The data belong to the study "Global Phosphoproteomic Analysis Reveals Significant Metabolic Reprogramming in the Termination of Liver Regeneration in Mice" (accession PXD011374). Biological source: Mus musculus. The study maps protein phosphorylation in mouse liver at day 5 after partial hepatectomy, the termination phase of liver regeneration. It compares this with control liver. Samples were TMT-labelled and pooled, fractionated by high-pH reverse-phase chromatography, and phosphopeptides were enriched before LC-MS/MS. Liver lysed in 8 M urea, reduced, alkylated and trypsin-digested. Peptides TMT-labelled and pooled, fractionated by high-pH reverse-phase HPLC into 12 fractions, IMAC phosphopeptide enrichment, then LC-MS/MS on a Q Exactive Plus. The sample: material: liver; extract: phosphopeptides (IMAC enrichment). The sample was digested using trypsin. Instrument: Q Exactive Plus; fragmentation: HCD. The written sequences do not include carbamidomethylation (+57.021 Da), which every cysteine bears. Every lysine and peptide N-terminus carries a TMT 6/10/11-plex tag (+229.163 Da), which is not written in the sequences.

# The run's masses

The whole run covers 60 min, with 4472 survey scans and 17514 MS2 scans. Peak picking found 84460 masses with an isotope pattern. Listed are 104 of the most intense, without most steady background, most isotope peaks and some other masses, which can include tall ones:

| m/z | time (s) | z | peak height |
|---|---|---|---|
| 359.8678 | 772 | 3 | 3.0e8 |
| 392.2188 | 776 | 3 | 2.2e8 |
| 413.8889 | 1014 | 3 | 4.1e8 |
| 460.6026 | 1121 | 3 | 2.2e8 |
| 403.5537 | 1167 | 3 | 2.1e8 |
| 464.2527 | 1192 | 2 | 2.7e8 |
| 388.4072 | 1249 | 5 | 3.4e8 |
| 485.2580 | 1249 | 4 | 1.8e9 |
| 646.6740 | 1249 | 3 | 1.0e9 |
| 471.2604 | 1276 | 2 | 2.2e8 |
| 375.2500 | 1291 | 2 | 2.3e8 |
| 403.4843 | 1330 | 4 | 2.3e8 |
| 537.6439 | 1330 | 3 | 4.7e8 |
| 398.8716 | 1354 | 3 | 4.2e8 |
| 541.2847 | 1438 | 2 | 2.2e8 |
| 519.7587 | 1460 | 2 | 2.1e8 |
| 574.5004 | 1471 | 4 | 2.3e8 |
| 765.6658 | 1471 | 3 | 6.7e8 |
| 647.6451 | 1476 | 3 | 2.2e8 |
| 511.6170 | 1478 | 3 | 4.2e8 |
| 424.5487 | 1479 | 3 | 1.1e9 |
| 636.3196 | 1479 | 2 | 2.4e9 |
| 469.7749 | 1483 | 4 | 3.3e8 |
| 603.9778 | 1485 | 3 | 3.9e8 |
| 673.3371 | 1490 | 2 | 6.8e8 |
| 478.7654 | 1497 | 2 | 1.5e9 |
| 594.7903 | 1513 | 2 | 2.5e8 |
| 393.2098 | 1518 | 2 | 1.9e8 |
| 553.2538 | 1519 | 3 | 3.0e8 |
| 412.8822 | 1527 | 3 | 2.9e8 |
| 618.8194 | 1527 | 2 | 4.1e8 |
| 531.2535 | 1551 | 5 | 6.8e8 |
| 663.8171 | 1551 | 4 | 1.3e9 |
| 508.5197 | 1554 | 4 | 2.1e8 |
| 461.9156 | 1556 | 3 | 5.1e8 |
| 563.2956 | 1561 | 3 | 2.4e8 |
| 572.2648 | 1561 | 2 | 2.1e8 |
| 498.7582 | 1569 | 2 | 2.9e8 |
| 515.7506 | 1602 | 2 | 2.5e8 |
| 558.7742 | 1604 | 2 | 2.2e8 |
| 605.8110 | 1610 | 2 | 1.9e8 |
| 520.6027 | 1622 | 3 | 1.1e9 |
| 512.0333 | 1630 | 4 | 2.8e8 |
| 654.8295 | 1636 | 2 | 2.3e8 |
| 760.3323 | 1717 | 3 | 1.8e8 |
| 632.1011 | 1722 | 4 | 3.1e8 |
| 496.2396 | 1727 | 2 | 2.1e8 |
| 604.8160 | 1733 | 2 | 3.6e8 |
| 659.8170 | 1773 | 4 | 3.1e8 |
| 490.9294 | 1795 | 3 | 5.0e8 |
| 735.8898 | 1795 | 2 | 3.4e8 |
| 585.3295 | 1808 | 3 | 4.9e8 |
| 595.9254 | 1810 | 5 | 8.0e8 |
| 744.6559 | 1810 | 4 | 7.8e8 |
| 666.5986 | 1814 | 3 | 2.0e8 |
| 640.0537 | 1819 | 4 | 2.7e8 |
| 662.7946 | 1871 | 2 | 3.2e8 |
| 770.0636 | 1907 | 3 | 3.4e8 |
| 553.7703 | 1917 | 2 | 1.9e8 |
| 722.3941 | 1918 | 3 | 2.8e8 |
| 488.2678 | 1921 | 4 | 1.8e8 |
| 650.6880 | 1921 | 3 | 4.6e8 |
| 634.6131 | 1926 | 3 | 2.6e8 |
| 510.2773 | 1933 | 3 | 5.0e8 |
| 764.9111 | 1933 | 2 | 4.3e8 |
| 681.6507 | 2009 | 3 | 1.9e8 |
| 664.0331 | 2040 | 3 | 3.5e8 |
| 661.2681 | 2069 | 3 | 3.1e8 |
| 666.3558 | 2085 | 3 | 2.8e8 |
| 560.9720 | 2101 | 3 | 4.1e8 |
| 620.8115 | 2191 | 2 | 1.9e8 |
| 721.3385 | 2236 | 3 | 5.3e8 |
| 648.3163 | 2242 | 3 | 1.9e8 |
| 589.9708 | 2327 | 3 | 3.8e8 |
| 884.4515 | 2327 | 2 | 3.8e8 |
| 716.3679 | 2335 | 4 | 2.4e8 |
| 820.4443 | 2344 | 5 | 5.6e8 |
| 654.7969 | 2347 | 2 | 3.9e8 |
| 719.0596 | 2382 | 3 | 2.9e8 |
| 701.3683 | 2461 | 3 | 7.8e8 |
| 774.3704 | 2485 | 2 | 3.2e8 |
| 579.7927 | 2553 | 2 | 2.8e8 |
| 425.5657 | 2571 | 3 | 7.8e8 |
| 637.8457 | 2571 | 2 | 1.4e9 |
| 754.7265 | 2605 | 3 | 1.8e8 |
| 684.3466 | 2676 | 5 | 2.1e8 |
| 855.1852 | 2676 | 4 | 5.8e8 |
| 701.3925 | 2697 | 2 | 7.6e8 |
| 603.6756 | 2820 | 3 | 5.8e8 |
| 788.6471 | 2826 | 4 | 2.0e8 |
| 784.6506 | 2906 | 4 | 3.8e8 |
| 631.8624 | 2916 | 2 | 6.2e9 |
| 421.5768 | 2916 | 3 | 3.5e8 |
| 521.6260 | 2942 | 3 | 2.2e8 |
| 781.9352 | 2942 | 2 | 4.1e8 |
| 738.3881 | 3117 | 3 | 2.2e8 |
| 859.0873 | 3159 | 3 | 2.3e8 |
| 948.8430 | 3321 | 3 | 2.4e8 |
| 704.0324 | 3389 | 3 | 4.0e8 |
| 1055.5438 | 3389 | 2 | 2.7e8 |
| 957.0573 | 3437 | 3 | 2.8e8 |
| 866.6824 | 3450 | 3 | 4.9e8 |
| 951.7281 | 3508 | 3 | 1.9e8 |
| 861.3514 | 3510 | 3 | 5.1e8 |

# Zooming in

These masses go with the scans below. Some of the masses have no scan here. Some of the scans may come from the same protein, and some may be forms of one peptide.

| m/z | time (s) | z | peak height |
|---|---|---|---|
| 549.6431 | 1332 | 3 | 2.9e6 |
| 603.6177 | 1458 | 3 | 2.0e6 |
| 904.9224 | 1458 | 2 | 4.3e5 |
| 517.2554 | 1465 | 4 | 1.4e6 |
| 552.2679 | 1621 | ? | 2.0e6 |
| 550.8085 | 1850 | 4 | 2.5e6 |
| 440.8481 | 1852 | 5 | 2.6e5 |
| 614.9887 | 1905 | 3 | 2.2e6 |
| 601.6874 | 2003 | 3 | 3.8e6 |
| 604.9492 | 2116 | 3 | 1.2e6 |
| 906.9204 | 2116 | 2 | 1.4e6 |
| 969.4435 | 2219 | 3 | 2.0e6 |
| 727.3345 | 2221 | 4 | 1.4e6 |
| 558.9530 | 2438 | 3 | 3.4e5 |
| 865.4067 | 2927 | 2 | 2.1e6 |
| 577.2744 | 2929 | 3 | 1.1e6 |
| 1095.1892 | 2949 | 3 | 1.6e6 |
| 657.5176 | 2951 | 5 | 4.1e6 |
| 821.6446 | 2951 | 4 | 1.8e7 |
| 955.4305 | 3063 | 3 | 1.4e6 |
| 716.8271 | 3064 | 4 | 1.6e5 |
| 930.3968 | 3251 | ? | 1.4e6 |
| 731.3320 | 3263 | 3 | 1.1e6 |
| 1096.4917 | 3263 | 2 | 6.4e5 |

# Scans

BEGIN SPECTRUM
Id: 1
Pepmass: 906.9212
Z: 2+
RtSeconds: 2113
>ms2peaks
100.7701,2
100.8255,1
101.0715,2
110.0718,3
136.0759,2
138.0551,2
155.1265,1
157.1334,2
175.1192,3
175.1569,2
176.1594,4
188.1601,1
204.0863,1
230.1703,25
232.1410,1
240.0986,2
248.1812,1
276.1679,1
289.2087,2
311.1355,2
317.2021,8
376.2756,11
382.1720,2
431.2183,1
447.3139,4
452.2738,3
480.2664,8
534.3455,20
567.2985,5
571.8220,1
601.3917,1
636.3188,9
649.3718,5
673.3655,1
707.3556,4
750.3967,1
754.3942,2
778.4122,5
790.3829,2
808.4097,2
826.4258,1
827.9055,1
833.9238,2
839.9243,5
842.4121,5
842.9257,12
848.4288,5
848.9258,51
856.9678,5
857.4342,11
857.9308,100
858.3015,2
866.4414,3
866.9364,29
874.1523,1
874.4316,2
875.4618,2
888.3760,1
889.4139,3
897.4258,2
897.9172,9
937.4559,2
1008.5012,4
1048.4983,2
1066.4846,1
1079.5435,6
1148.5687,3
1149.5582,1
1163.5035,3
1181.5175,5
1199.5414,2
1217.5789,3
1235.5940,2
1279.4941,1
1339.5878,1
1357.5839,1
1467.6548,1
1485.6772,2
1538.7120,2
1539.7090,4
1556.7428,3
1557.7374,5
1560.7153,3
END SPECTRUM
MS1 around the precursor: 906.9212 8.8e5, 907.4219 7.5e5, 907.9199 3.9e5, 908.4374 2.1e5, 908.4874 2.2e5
Peptide: SYSS(ph)ATEEDSAK
Certainty: 99%
Fragment assignments:
- imm(Y), 136.08
- cleaved tag, 230.17
- a1, 289.21
- b1, 317.20
- y1, 376.28
- y2, 447.31
- a2, 452.27
- b2, 480.27
- y3, 534.35
- b3, 567.30
- b4-H3PO4, 636.32
- y4, 649.37
- b5-H3PO4, 707.36
- y5, 778.41
- b6-H3PO4, 808.41
- p-H3PO4++, 857.93
- b6-H2O, 888.38
- p-H2O++, 897.92
- b7-H3PO4, 937.46
- y7, 1008.50
- b8-H3PO4, 1066.48
- y8, 1079.54
- y9-H3PO4, 1148.57
- b9-H3PO4, 1181.52
- y10-H3PO4, 1235.59
- b9, 1279.49
- b11-H3PO4, 1339.59

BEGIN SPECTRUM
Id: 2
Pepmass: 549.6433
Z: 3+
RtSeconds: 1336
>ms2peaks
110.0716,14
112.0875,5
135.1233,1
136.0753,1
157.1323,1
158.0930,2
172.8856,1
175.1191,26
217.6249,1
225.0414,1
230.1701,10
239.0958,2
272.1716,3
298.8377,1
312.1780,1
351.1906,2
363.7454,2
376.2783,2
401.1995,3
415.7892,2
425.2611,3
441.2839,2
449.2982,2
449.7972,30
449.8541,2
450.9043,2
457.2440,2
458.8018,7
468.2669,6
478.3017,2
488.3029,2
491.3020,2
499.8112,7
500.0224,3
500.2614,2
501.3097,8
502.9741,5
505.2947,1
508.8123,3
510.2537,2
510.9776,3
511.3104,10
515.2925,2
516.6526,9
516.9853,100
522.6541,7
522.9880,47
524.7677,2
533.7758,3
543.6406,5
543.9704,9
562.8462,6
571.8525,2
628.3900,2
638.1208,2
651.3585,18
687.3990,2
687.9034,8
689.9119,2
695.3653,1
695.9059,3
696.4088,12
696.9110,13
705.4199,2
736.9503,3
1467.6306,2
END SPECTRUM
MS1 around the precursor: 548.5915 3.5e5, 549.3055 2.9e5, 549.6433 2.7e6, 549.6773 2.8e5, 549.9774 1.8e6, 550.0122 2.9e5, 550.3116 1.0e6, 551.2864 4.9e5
Peptide: no confident match

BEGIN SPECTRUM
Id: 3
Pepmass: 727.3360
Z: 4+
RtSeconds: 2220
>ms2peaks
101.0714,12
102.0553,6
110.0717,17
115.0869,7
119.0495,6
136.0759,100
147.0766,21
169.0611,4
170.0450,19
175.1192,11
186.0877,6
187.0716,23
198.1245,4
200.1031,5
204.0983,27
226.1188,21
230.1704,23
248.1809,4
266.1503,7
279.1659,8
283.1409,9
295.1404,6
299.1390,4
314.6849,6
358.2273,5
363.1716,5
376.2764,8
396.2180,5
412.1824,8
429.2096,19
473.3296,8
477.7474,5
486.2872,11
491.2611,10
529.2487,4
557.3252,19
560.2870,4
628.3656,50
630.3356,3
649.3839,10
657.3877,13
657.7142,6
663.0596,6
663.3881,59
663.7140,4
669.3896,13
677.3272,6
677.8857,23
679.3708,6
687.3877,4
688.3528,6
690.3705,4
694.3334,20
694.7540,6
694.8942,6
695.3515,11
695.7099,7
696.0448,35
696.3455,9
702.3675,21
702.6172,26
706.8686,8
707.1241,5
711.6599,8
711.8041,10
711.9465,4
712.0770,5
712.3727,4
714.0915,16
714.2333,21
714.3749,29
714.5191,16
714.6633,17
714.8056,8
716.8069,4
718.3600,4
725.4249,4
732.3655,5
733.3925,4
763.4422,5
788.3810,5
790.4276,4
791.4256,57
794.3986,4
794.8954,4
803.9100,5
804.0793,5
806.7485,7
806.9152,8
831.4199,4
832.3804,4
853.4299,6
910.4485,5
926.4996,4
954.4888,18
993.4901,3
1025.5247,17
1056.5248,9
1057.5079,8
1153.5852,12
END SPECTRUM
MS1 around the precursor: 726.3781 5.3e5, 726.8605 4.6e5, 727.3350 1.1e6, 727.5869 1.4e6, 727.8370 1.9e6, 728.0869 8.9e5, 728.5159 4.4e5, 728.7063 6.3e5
Peptide: QQAAYYAQTS(ph)PQGM(ox)PQHPPAPQGQ
Certainty: 95%
Alternatives: QQAAYYAQT(ph)SPQGM(ox)PQHPPAPQGQ, 5%
Fragment assignments, taking the likeliest candidate:
- imm(Q), 101.07
- imm(H), 110.07
- imm(Y), 136.08
- y1, 147.08
- y2-H2O, 186.09
- y2-NH3, 187.07
- y2, 204.10
- cleaved tag, 230.17
- int PPA, 266.15
- int PQG, 283.14
- b1, 358.23
- y4-NH3, 412.18
- y4, 429.21
- b2, 486.29
- int PPAPQ, 491.26
- b3, 557.33
- b4, 628.37
- y7-NH3, 677.33
- b5, 791.43
- a6, 926.50
- b6, 954.49
- b7, 1025.52
- y10, 1056.52
- b8, 1153.59

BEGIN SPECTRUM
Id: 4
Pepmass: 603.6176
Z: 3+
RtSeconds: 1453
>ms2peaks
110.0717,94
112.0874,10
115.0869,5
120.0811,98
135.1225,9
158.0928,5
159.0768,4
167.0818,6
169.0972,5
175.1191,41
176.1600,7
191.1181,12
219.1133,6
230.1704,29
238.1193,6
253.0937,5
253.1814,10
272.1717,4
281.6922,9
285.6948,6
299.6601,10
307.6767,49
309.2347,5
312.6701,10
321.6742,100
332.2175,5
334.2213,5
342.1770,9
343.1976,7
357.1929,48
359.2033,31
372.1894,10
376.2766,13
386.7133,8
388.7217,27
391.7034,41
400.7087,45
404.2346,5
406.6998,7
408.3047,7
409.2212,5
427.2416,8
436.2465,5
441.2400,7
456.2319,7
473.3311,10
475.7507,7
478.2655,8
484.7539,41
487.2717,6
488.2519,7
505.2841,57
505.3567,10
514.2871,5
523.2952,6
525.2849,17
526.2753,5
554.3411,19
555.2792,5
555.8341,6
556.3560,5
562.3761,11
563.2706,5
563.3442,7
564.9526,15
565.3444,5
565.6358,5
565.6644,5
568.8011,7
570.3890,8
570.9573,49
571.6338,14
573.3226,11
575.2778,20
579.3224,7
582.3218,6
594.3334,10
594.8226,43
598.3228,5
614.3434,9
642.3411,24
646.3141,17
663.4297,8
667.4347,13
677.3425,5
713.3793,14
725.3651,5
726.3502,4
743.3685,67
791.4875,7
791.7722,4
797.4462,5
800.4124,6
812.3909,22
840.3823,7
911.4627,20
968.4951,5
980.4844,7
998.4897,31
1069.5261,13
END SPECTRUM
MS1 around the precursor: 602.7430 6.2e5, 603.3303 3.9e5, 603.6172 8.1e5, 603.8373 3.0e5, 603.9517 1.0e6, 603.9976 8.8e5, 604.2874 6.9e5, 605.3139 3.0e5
Peptide: SSTHASVS(ph)PASEPSR
Certainty: 99%
Fragment assignments:
- imm(H), 110.07
- imm(R-NH3), 112.09
- y1-NH3, 158.09
- int AS, 159.08
- int PA, 169.10
- y1, 175.12
- cleaved tag, 230.17
- b4-H2O++, 312.67
- b4++, 321.67
- y3-NH3, 342.18
- b5++, 357.19
- y3, 359.20
- y7++, 372.19
- b6-H2O++, 391.70
- b6++, 400.71
- b2, 404.23
- y8-H3PO4++, 406.70
- b7-H2O++, 441.24
- y9-H3PO4++, 456.23
- b8-H3PO4++, 484.75
- b3-H2O, 487.27
- y4, 488.25
- b3, 505.28
- b10-H3PO4++, 568.80
- p-H3PO4+++, 570.96
- y5, 575.28
- a4, 614.34
- b4, 642.34
- y6, 646.31
- b5, 713.38
- y7-H2O, 725.37
- y7, 743.37
- b6, 800.41
- y8-H3PO4, 812.39
- y9-H3PO4, 911.46
- b8-H3PO4, 968.50
- y10-H3PO4, 998.49
- y11-H3PO4, 1069.53

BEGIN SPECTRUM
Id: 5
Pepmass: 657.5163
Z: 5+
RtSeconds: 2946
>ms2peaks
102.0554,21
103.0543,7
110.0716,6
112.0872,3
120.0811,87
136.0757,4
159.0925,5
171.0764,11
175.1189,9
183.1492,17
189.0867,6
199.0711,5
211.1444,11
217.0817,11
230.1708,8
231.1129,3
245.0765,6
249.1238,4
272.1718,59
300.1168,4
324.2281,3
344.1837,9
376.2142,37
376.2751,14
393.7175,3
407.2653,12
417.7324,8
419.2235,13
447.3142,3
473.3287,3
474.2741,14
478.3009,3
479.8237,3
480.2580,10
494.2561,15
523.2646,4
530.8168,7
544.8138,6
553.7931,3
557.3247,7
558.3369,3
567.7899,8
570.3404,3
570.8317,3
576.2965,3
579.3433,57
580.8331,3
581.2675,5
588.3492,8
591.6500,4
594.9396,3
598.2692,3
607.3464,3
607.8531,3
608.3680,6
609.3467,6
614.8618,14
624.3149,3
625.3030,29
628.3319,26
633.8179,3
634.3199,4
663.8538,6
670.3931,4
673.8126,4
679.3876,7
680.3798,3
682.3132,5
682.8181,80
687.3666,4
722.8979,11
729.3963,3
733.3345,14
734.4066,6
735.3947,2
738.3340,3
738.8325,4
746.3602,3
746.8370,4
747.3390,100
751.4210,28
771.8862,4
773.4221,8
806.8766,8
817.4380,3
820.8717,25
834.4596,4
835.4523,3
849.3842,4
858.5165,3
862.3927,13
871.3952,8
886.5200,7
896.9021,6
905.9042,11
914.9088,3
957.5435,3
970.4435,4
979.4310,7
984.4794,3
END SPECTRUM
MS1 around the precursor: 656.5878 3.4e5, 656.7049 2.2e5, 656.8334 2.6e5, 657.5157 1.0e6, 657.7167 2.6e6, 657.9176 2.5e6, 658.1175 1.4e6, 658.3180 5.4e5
Peptide: GREDVSNFDDEFTSEAPILT(ph)PPREPR
Certainty: 99%
Fragment assignments:
- imm(E), 102.06
- imm(R-NH3), 112.09
- imm(F), 120.08
- int TS-H2O, 171.08
- y1, 175.12
- int PI-CO, 183.15
- int TS, 189.09
- int SE-H2O, 199.07
- int PI, 211.14
- int SE, 217.08
- cleaved tag, 230.17
- int FT-H2O, 231.11
- int ED, 245.08
- int FT, 249.12
- y2, 272.17
- int PIL, 324.23
- b4++, 344.18
- y6++, 376.21
- b5++, 393.72
- y7-H3PO4++, 417.73
- y10+++, 419.22
- y8-H3PO4++, 474.27
- int PPRE, 480.26
- b7++, 494.26
- y8++, 523.26
- y9-H3PO4++, 530.82
- b8++, 567.79
- y10-H3PO4++, 579.34
- y11-H3PO4++, 614.86
- b9++, 625.30
- y10++, 628.33
- y11++, 663.85
- b10-H2O++, 673.81
- y12-H3PO4++, 679.39
- b10++, 682.82
- b4, 687.37
- y13-H3PO4++, 722.90
- b11-H2O++, 738.33
- b11-NH3++, 738.83
- b11++, 747.34
- y6, 751.42
- y13++, 771.89
- y14-H3PO4++, 773.42
- b12++, 820.87
- y7-H3PO4, 834.46
- b13-H2O++, 862.39
- b13++, 871.40
- b14-H2O++, 905.90
- b14++, 914.91
- b15++, 979.43

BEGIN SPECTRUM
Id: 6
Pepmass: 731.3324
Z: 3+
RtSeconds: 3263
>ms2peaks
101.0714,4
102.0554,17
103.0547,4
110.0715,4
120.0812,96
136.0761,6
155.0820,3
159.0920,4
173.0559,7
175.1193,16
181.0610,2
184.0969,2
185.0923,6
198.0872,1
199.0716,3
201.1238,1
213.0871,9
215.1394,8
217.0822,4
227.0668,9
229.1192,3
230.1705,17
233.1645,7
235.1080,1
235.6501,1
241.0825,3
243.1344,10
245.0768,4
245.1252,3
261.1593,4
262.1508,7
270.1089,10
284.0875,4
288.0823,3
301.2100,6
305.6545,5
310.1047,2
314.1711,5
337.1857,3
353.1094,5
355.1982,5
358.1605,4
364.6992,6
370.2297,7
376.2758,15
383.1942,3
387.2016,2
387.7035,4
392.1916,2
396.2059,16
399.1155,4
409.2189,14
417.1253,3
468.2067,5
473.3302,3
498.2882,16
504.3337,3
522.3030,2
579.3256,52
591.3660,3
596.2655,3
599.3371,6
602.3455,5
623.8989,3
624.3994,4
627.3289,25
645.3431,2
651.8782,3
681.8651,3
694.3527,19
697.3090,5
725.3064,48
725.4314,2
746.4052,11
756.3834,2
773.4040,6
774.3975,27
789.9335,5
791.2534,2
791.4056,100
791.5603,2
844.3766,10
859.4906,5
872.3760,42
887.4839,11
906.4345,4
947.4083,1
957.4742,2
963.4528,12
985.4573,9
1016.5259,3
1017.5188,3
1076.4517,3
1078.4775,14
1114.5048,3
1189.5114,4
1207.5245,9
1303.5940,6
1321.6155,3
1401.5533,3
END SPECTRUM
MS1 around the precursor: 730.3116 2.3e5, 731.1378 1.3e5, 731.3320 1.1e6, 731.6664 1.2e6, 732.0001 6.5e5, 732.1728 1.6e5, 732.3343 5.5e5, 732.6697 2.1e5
Peptide: AS(ph)QEFLEDGDPDGLFSR
Certainty: 99%
Fragment assignments:
- imm(Q), 101.07
- imm(E), 102.06
- imm(F), 120.08
- int DG, 173.06
- y1, 175.12
- int DP-CO, 185.09
- int DP, 213.09
- int LE-CO, 215.14
- int ED-CO, 217.08
- int ED-H2O, 227.07
- cleaved tag, 230.17
- int FL-CO, 233.16
- int FS, 235.11
- int LE, 243.13
- int ED, 245.08
- y2-NH3, 245.13
- int FL, 261.16
- y2, 262.15
- int GDP, 270.11
- int DGD, 288.08
- b1, 301.21
- int LED, 358.16
- b2-H3PO4, 370.23
- int PDGL, 383.19
- y7-H2O++, 387.20
- y3-NH3, 392.19
- y7++, 396.21
- y3, 409.22
- int EDGD, 417.13
- b2, 468.21
- b3-H3PO4, 498.29
- y4, 522.30
- y5, 579.33
- b3, 596.27
- b4-H3PO4, 627.33
- y6, 694.35
- a4, 697.31
- b4, 725.31
- b5-H3PO4, 774.40
- y7, 791.41
- a5, 844.38
- b5, 872.38
- b6-H3PO4, 887.48
- y8, 906.43
- y9, 963.45
- b6, 985.46
- b7-H3PO4, 1016.53
- y10, 1078.48
- b7, 1114.50
- y11-H2O, 1189.51
- y11, 1207.52
- b10-H3PO4, 1303.59

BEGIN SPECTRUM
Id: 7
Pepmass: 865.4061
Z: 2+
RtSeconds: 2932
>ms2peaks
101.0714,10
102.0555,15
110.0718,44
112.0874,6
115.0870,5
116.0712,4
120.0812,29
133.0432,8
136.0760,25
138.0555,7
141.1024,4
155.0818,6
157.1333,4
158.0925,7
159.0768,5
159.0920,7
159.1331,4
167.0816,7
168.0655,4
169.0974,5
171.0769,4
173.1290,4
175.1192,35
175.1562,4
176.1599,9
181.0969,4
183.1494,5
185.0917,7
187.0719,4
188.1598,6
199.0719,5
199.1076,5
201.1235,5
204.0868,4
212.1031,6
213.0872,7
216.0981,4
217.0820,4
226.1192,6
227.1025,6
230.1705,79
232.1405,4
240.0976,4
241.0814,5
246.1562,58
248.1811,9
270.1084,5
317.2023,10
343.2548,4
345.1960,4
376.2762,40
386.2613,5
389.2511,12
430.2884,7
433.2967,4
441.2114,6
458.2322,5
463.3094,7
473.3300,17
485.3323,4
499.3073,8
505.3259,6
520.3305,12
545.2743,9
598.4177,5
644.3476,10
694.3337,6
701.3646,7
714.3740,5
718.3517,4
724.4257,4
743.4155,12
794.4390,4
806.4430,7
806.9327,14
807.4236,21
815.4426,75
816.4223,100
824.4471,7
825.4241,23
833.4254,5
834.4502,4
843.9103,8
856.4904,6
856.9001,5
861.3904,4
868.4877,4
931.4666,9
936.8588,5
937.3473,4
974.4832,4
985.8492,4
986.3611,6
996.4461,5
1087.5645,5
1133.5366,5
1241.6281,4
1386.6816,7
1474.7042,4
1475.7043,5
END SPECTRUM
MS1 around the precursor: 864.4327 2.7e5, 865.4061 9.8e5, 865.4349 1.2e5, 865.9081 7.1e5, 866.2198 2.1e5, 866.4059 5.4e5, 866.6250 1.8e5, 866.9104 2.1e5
Peptide: SLS(ph)SDCILSPDAR
Certainty: 90%
Alternatives: SLSS(ph)DCILSPDAR, 5%
Fragment assignments, taking the likeliest candidate:
- imm(R-NH3), 112.09
- imm(C(cam)), 133.04
- y1-NH3, 158.09
- y1, 175.12
- cleaved tag, 230.17
- y2, 246.16
- b1, 317.20
- b2, 430.29
- y4-NH3, 441.21
- y4, 458.23
- b3-H3PO4, 499.31
- y5, 545.27
- b5-H3PO4, 701.36
- p-H3PO4++, 816.42
- p-NH3++, 856.90
- b6-H3PO4, 861.39
- y8, 931.47
- b7-H3PO4, 974.48
- b8-H3PO4, 1087.56
- y10, 1133.54
- b11-H3PO4, 1386.68

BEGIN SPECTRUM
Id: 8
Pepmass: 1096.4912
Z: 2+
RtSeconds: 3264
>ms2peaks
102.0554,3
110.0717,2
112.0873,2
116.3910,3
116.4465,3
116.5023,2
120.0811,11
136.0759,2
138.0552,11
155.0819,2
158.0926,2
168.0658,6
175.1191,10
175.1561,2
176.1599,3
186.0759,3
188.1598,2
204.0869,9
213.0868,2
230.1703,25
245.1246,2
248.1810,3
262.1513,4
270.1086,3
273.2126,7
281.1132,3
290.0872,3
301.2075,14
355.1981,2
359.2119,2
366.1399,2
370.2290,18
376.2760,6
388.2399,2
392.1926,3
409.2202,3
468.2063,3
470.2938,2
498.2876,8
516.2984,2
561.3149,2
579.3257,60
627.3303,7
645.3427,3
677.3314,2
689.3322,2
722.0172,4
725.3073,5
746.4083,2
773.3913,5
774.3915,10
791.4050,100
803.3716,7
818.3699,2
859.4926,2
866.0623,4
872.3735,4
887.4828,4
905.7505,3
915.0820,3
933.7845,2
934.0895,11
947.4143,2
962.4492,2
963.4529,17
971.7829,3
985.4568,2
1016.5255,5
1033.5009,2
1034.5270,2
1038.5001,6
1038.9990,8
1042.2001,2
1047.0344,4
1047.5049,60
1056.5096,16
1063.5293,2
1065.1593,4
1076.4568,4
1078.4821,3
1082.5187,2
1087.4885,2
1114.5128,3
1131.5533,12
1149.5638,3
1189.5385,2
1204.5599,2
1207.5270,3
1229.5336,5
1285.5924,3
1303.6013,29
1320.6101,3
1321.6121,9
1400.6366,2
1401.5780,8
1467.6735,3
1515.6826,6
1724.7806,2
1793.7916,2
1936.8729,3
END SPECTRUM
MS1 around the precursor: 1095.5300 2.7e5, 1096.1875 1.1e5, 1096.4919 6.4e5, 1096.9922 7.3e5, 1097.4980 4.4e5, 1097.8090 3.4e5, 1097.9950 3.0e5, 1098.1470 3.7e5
The same neutral mass as scan 6, in a different charge state and at about the same time. Shared peaks include that scan's y1, y2, y3, y5, y7, y9, y10 and y11.
Peptide: AS(ph)QEFLEDGDPDGLFSR
Certainty: 99%
Fragment assignments:
- imm(E), 102.06
- imm(R-NH3), 112.09
- imm(F), 120.08
- y1-NH3, 158.09
- y1, 175.12
- int DP, 213.09
- cleaved tag, 230.17
- y2-NH3, 245.12
- y2, 262.15
- int GDP, 270.11
- a1, 273.21
- b1, 301.21
- b2-H3PO4, 370.23
- y3-NH3, 392.19
- y3, 409.22
- b2, 468.21
- b3-H3PO4, 498.29
- y5-H2O, 561.31
- y5, 579.33
- b4-H3PO4, 627.33
- y6-NH3, 677.33
- b4, 725.31
- y7-H2O, 773.39
- y7, 791.41
- b5, 872.37
- b6-H3PO4, 887.48
- y9, 963.45
- b6, 985.46
- b7-H3PO4, 1016.53
- p-H3PO4++, 1047.50
- y10, 1078.48
- p-H2O++, 1087.49
- b7, 1114.51
- b8-H3PO4, 1131.55
- y11, 1207.53
- b8, 1229.53
- b10-H3PO4, 1303.60
- y12, 1320.61
- b10, 1401.58
- y13, 1467.67
- b12-H3PO4, 1515.68
- y15, 1724.78
- y16-H3PO4, 1793.79

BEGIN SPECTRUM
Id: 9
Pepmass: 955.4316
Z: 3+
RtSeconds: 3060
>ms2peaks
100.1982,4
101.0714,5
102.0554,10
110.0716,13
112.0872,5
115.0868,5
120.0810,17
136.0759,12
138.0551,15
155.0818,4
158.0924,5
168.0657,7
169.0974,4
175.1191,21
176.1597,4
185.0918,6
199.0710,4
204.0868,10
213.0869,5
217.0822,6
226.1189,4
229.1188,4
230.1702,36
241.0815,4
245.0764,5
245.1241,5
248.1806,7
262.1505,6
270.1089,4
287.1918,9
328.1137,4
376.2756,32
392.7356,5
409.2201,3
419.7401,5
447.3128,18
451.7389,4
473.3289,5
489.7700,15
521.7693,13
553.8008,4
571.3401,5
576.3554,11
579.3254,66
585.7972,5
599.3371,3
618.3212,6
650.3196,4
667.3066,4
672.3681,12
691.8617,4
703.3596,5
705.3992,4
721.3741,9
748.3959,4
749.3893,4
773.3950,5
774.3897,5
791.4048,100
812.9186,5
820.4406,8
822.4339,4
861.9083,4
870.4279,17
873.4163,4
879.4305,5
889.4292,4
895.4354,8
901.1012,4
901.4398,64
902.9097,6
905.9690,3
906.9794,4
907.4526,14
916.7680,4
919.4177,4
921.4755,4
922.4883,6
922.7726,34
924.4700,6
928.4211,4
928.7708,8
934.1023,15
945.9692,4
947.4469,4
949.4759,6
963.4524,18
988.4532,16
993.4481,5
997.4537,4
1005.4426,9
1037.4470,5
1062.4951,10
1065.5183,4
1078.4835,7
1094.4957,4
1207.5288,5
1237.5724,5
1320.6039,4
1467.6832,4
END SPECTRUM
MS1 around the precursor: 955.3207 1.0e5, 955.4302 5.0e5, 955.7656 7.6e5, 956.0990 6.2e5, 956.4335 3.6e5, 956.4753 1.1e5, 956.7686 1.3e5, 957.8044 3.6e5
Relative to scan 6, this peptide measures about 672.30 Da heavier. Recurring here: scan 6's y1, y2, y3, y5, y7, y9, y10 and y11.
Peptide: GPSQM(ox)RAS(ph)QEFLEDGDPDGLFSR
Certainty: 98%
Fragment assignments:
- imm(Q), 101.07
- imm(E), 102.06
- imm(R-NH3), 112.09
- imm(F), 120.08
- y1-NH3, 158.09
- y1, 175.12
- cleaved tag, 230.17
- y2-NH3, 245.12
- y2, 262.15
- int GDP, 270.11
- b1, 287.19
- int DPD, 328.11
- y3, 409.22
- b6++, 451.74
- b8-H3PO4++, 521.77
- a4, 571.34
- y5, 579.33
- b9-H3PO4++, 585.80
- b4, 599.34
- b10-H3PO4++, 650.32
- y7-H2O, 773.40
- y7-NH3, 774.39
- y7, 791.40
- p-H3PO4+++, 922.77
- p-CH4SO+++, 934.10
- y9, 963.45
- b16-H3PO4++, 988.45
- b16++, 1037.45
- y10, 1078.48
- b18-H3PO4++, 1094.50
- y11, 1207.53
- y12, 1320.60
- y13, 1467.68

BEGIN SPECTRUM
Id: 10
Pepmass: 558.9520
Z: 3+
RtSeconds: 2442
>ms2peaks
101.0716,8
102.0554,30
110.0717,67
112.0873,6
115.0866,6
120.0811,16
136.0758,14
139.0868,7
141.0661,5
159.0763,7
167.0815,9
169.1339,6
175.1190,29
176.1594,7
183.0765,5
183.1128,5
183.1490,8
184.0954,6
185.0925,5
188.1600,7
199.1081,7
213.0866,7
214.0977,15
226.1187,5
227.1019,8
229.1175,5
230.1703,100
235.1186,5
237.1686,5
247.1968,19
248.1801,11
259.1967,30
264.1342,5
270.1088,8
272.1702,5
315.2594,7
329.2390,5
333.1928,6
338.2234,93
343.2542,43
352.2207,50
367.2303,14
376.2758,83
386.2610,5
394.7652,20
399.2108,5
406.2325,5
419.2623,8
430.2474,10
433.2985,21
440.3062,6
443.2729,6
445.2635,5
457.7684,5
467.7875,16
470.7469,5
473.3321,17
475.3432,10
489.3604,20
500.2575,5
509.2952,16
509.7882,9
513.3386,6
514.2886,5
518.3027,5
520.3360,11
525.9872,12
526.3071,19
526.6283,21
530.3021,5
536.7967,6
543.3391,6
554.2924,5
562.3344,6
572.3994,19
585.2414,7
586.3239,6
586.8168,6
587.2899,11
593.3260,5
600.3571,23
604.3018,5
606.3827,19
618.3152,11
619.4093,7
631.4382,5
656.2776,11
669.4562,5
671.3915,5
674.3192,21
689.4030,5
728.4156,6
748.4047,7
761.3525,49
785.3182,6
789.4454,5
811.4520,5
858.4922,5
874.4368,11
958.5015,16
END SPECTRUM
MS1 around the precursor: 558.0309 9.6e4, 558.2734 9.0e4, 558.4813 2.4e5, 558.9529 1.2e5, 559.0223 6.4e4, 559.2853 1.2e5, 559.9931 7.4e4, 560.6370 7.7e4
Peptide: LPPS(ph)PLSSSTSHR
Certainty: 99%
Fragment assignments:
- imm(H), 110.07
- imm(R-NH3), 112.09
- y1, 175.12
- cleaved tag, 230.17
- a1, 315.26
- b1, 343.25
- y3, 399.21
- b2, 440.31
- y4, 500.26
- y5, 587.29
- b4-H3PO4, 606.38
- y6, 674.32
- y7, 761.35
- y8, 874.44

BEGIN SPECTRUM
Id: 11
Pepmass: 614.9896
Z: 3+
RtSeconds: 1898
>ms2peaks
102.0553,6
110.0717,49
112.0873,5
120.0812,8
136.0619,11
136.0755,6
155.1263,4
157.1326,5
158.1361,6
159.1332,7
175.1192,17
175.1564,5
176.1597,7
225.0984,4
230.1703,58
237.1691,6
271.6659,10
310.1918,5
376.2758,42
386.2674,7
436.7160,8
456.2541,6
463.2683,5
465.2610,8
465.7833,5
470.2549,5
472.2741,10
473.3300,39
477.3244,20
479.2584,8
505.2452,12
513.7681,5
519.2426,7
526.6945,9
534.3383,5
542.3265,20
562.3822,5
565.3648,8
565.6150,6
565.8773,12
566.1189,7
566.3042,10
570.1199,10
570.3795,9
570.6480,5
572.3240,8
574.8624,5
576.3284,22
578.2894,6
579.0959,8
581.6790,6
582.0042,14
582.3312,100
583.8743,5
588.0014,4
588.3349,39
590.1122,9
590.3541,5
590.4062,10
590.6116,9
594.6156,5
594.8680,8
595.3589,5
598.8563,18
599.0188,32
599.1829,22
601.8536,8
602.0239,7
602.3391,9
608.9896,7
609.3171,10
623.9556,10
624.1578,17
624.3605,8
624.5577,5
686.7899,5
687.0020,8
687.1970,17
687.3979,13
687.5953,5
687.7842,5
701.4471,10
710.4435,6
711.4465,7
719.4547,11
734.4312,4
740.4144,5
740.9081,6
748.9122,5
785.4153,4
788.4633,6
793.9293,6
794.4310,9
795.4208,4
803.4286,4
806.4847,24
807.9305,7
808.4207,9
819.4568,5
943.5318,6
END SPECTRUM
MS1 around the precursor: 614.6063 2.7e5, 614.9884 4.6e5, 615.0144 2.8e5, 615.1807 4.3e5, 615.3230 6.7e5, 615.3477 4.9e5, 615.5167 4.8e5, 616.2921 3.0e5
Peptide: RSS(ph)PYHSELTK
Certainty: 75%
Alternatives: RS(ph)SPYHSELTK, 25%
Fragment assignments, taking the likeliest candidate:
- imm(E), 102.06
- imm(H), 110.07
- imm(R-NH3), 112.09
- imm(Y), 136.08
- cleaved tag, 230.17
- b3-H3PO4++, 271.67
- y1, 376.28
- b1, 386.27
- y6-H2O++, 463.27
- b6-H3PO4++, 470.25
- y6++, 472.27
- y2, 477.32
- b7-H3PO4++, 513.77
- b6++, 519.24
- b3-H3PO4, 542.33
- b8-H3PO4++, 578.29
- p-H3PO4+++, 582.33
- y3, 590.41
- y8++, 602.34
- p-H2O+++, 608.99
- p-NH3+++, 609.32
- y4-H2O, 701.45
- y4, 719.45
- y5-H2O, 788.46
- y5, 806.48
- y6, 943.53

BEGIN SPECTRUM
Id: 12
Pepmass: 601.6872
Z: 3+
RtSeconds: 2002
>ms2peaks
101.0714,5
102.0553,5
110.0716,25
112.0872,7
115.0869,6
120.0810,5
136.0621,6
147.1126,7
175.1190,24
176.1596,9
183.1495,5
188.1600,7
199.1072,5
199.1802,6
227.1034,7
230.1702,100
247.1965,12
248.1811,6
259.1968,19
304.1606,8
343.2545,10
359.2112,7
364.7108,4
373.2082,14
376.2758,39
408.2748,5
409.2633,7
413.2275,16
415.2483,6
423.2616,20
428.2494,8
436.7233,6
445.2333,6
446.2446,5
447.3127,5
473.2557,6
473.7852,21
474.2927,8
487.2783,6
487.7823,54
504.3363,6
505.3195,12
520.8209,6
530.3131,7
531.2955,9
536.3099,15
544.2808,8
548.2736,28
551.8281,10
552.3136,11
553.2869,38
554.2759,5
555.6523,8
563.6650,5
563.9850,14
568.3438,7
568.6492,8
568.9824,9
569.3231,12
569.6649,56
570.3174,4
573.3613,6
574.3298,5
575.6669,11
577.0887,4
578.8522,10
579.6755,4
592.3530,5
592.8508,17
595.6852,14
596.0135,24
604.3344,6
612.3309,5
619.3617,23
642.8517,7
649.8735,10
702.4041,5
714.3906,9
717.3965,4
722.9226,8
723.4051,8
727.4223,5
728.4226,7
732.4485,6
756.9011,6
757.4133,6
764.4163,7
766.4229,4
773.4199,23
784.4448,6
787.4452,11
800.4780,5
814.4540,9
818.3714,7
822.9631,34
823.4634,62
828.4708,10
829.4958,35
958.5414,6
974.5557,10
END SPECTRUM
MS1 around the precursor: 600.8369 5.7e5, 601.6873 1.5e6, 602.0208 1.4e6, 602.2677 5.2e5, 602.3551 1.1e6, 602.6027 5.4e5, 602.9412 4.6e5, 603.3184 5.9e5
Peptide: EKEEPLNEK
Certainty: 99%
Fragment assignments:
- imm(E), 102.06
- cleaved tag, 230.17
- b1, 359.21
- y1, 376.28
- y5++, 415.25
- b3++, 423.26
- b4++, 487.78
- y2, 505.32
- b5++, 536.31
- b6++, 592.85
- p-H2O+++, 595.69
- p-NH3+++, 596.01
- y3, 619.36
- b7++, 649.87
- b8++, 714.39
- y8++, 722.92
- y4, 732.45
- y5, 829.50
- y6, 958.54
- b4, 974.56

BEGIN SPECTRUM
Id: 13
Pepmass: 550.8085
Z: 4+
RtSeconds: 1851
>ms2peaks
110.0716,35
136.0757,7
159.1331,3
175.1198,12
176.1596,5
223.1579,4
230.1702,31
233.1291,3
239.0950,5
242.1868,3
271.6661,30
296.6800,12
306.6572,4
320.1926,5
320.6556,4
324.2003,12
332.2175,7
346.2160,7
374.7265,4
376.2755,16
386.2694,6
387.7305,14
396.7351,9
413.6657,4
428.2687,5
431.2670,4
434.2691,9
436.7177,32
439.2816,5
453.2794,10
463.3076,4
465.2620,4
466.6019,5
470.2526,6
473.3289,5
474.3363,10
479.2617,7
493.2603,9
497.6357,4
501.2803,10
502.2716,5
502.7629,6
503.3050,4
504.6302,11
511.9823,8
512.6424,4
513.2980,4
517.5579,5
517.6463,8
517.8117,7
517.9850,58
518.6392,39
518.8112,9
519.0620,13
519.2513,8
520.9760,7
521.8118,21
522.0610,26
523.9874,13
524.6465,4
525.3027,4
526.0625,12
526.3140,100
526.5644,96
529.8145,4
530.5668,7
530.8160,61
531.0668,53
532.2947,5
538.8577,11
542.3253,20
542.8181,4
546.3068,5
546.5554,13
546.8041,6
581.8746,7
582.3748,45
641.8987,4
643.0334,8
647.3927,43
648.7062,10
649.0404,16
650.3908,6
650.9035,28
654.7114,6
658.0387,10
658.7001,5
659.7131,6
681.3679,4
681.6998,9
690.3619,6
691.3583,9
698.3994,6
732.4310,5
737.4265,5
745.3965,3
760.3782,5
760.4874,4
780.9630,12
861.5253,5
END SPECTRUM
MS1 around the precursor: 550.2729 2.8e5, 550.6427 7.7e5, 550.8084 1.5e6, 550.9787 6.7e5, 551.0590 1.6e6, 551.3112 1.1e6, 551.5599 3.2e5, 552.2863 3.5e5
Peptide: RSS(ph)PYHSELTKK
Certainty: 85%
Alternatives: RS(ph)SPYHSELTKK, 10%
Fragment assignments, taking the likeliest candidate:
- imm(H), 110.07
- imm(Y), 136.08
- cleaved tag, 230.17
- b3-H3PO4++, 271.67
- b4-H3PO4++, 320.19
- b3++, 320.66
- y1, 376.28
- b1, 386.27
- y7+++, 434.27
- b6-H3PO4++, 470.25
- y4++, 474.34
- y9+++, 520.98
- p-H3PO4++++, 526.31
- p-H3PO4++++ 13C, 526.56
- y5++, 538.86
- b3-H3PO4, 542.33
- p-H2O++++, 546.31
- p-NH3++++, 546.56
- p-NH3++++ 13C, 546.80
- y6++, 582.37
- y7-H2O++, 641.90
- y7++, 650.90
- y8++, 732.43
- y9++, 780.96

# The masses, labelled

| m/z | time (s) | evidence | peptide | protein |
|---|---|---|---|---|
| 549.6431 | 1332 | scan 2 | unknown | - |
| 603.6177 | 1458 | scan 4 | SSTHASVS(ph)PASEPSR | Zc3hav1 |
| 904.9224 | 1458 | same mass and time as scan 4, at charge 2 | SSTHASVS(ph)PASEPSR | Zc3hav1 |
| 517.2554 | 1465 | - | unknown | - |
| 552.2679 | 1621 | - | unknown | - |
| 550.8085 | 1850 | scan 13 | RSS(ph)PYHSELTKK (site uncertain) | Srek1ip1 |
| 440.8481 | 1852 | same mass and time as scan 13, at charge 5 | RSS(ph)PYHSELTKK (site uncertain) | Srek1ip1 |
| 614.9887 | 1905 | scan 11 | RSS(ph)PYHSELTK (site uncertain) | Srek1ip1 |
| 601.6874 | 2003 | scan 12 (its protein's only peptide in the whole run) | EKEEPLNEK | Afg3l2 (rests on one peptide) |
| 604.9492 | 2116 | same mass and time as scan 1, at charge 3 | SYSS(ph)ATEEDSAK | Srek1ip1 |
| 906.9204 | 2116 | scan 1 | SYSS(ph)ATEEDSAK | Srek1ip1 |
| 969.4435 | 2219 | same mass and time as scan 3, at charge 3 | QQAAYYAQTS(ph)PQGM(ox)PQHPPAPQGQ (site uncertain) | Fubp1 |
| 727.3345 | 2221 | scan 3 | QQAAYYAQTS(ph)PQGM(ox)PQHPPAPQGQ (site uncertain) | Fubp1 |
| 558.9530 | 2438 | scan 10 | LPPS(ph)PLSSSTSHR | Zc3hav1 |
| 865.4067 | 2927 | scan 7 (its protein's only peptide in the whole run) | SLS(ph)SDCILSPDAR (site uncertain) | Misp (rests on one peptide) |
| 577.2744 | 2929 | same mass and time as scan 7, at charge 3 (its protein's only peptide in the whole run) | SLS(ph)SDCILSPDAR (site uncertain) | Misp (rests on one peptide) |
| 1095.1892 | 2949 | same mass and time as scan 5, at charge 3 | GREDVSNFDDEFTSEAPILT(ph)PPREPR | Pkn2 |
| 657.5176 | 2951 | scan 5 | GREDVSNFDDEFTSEAPILT(ph)PPREPR | Pkn2 |
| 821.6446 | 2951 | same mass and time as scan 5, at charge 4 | GREDVSNFDDEFTSEAPILT(ph)PPREPR | Pkn2 |
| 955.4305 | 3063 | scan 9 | GPSQM(ox)RAS(ph)QEFLEDGDPDGLFSR | Zc3hav1 |
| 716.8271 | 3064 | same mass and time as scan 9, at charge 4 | GPSQM(ox)RAS(ph)QEFLEDGDPDGLFSR | Zc3hav1 |
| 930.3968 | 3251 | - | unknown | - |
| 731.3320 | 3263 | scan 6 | AS(ph)QEFLEDGDPDGLFSR | Zc3hav1 |
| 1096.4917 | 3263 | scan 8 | AS(ph)QEFLEDGDPDGLFSR | Zc3hav1 |

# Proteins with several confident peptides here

- Scans 1, 11 and 13: 3 peptides of Protein SREK1IP1 (Srek1ip1, Q4V9W2). These scans cover residues 94-105 and 142-153 of its 153 residues.
- Scans 4, 6, 8, 9 and 10: 4 peptides of Zinc finger CCCH-type antiviral protein 1 (Zc3hav1, Q3UPF5). These scans cover residues 317-339, 535-547 and 557-571 of its 946 residues.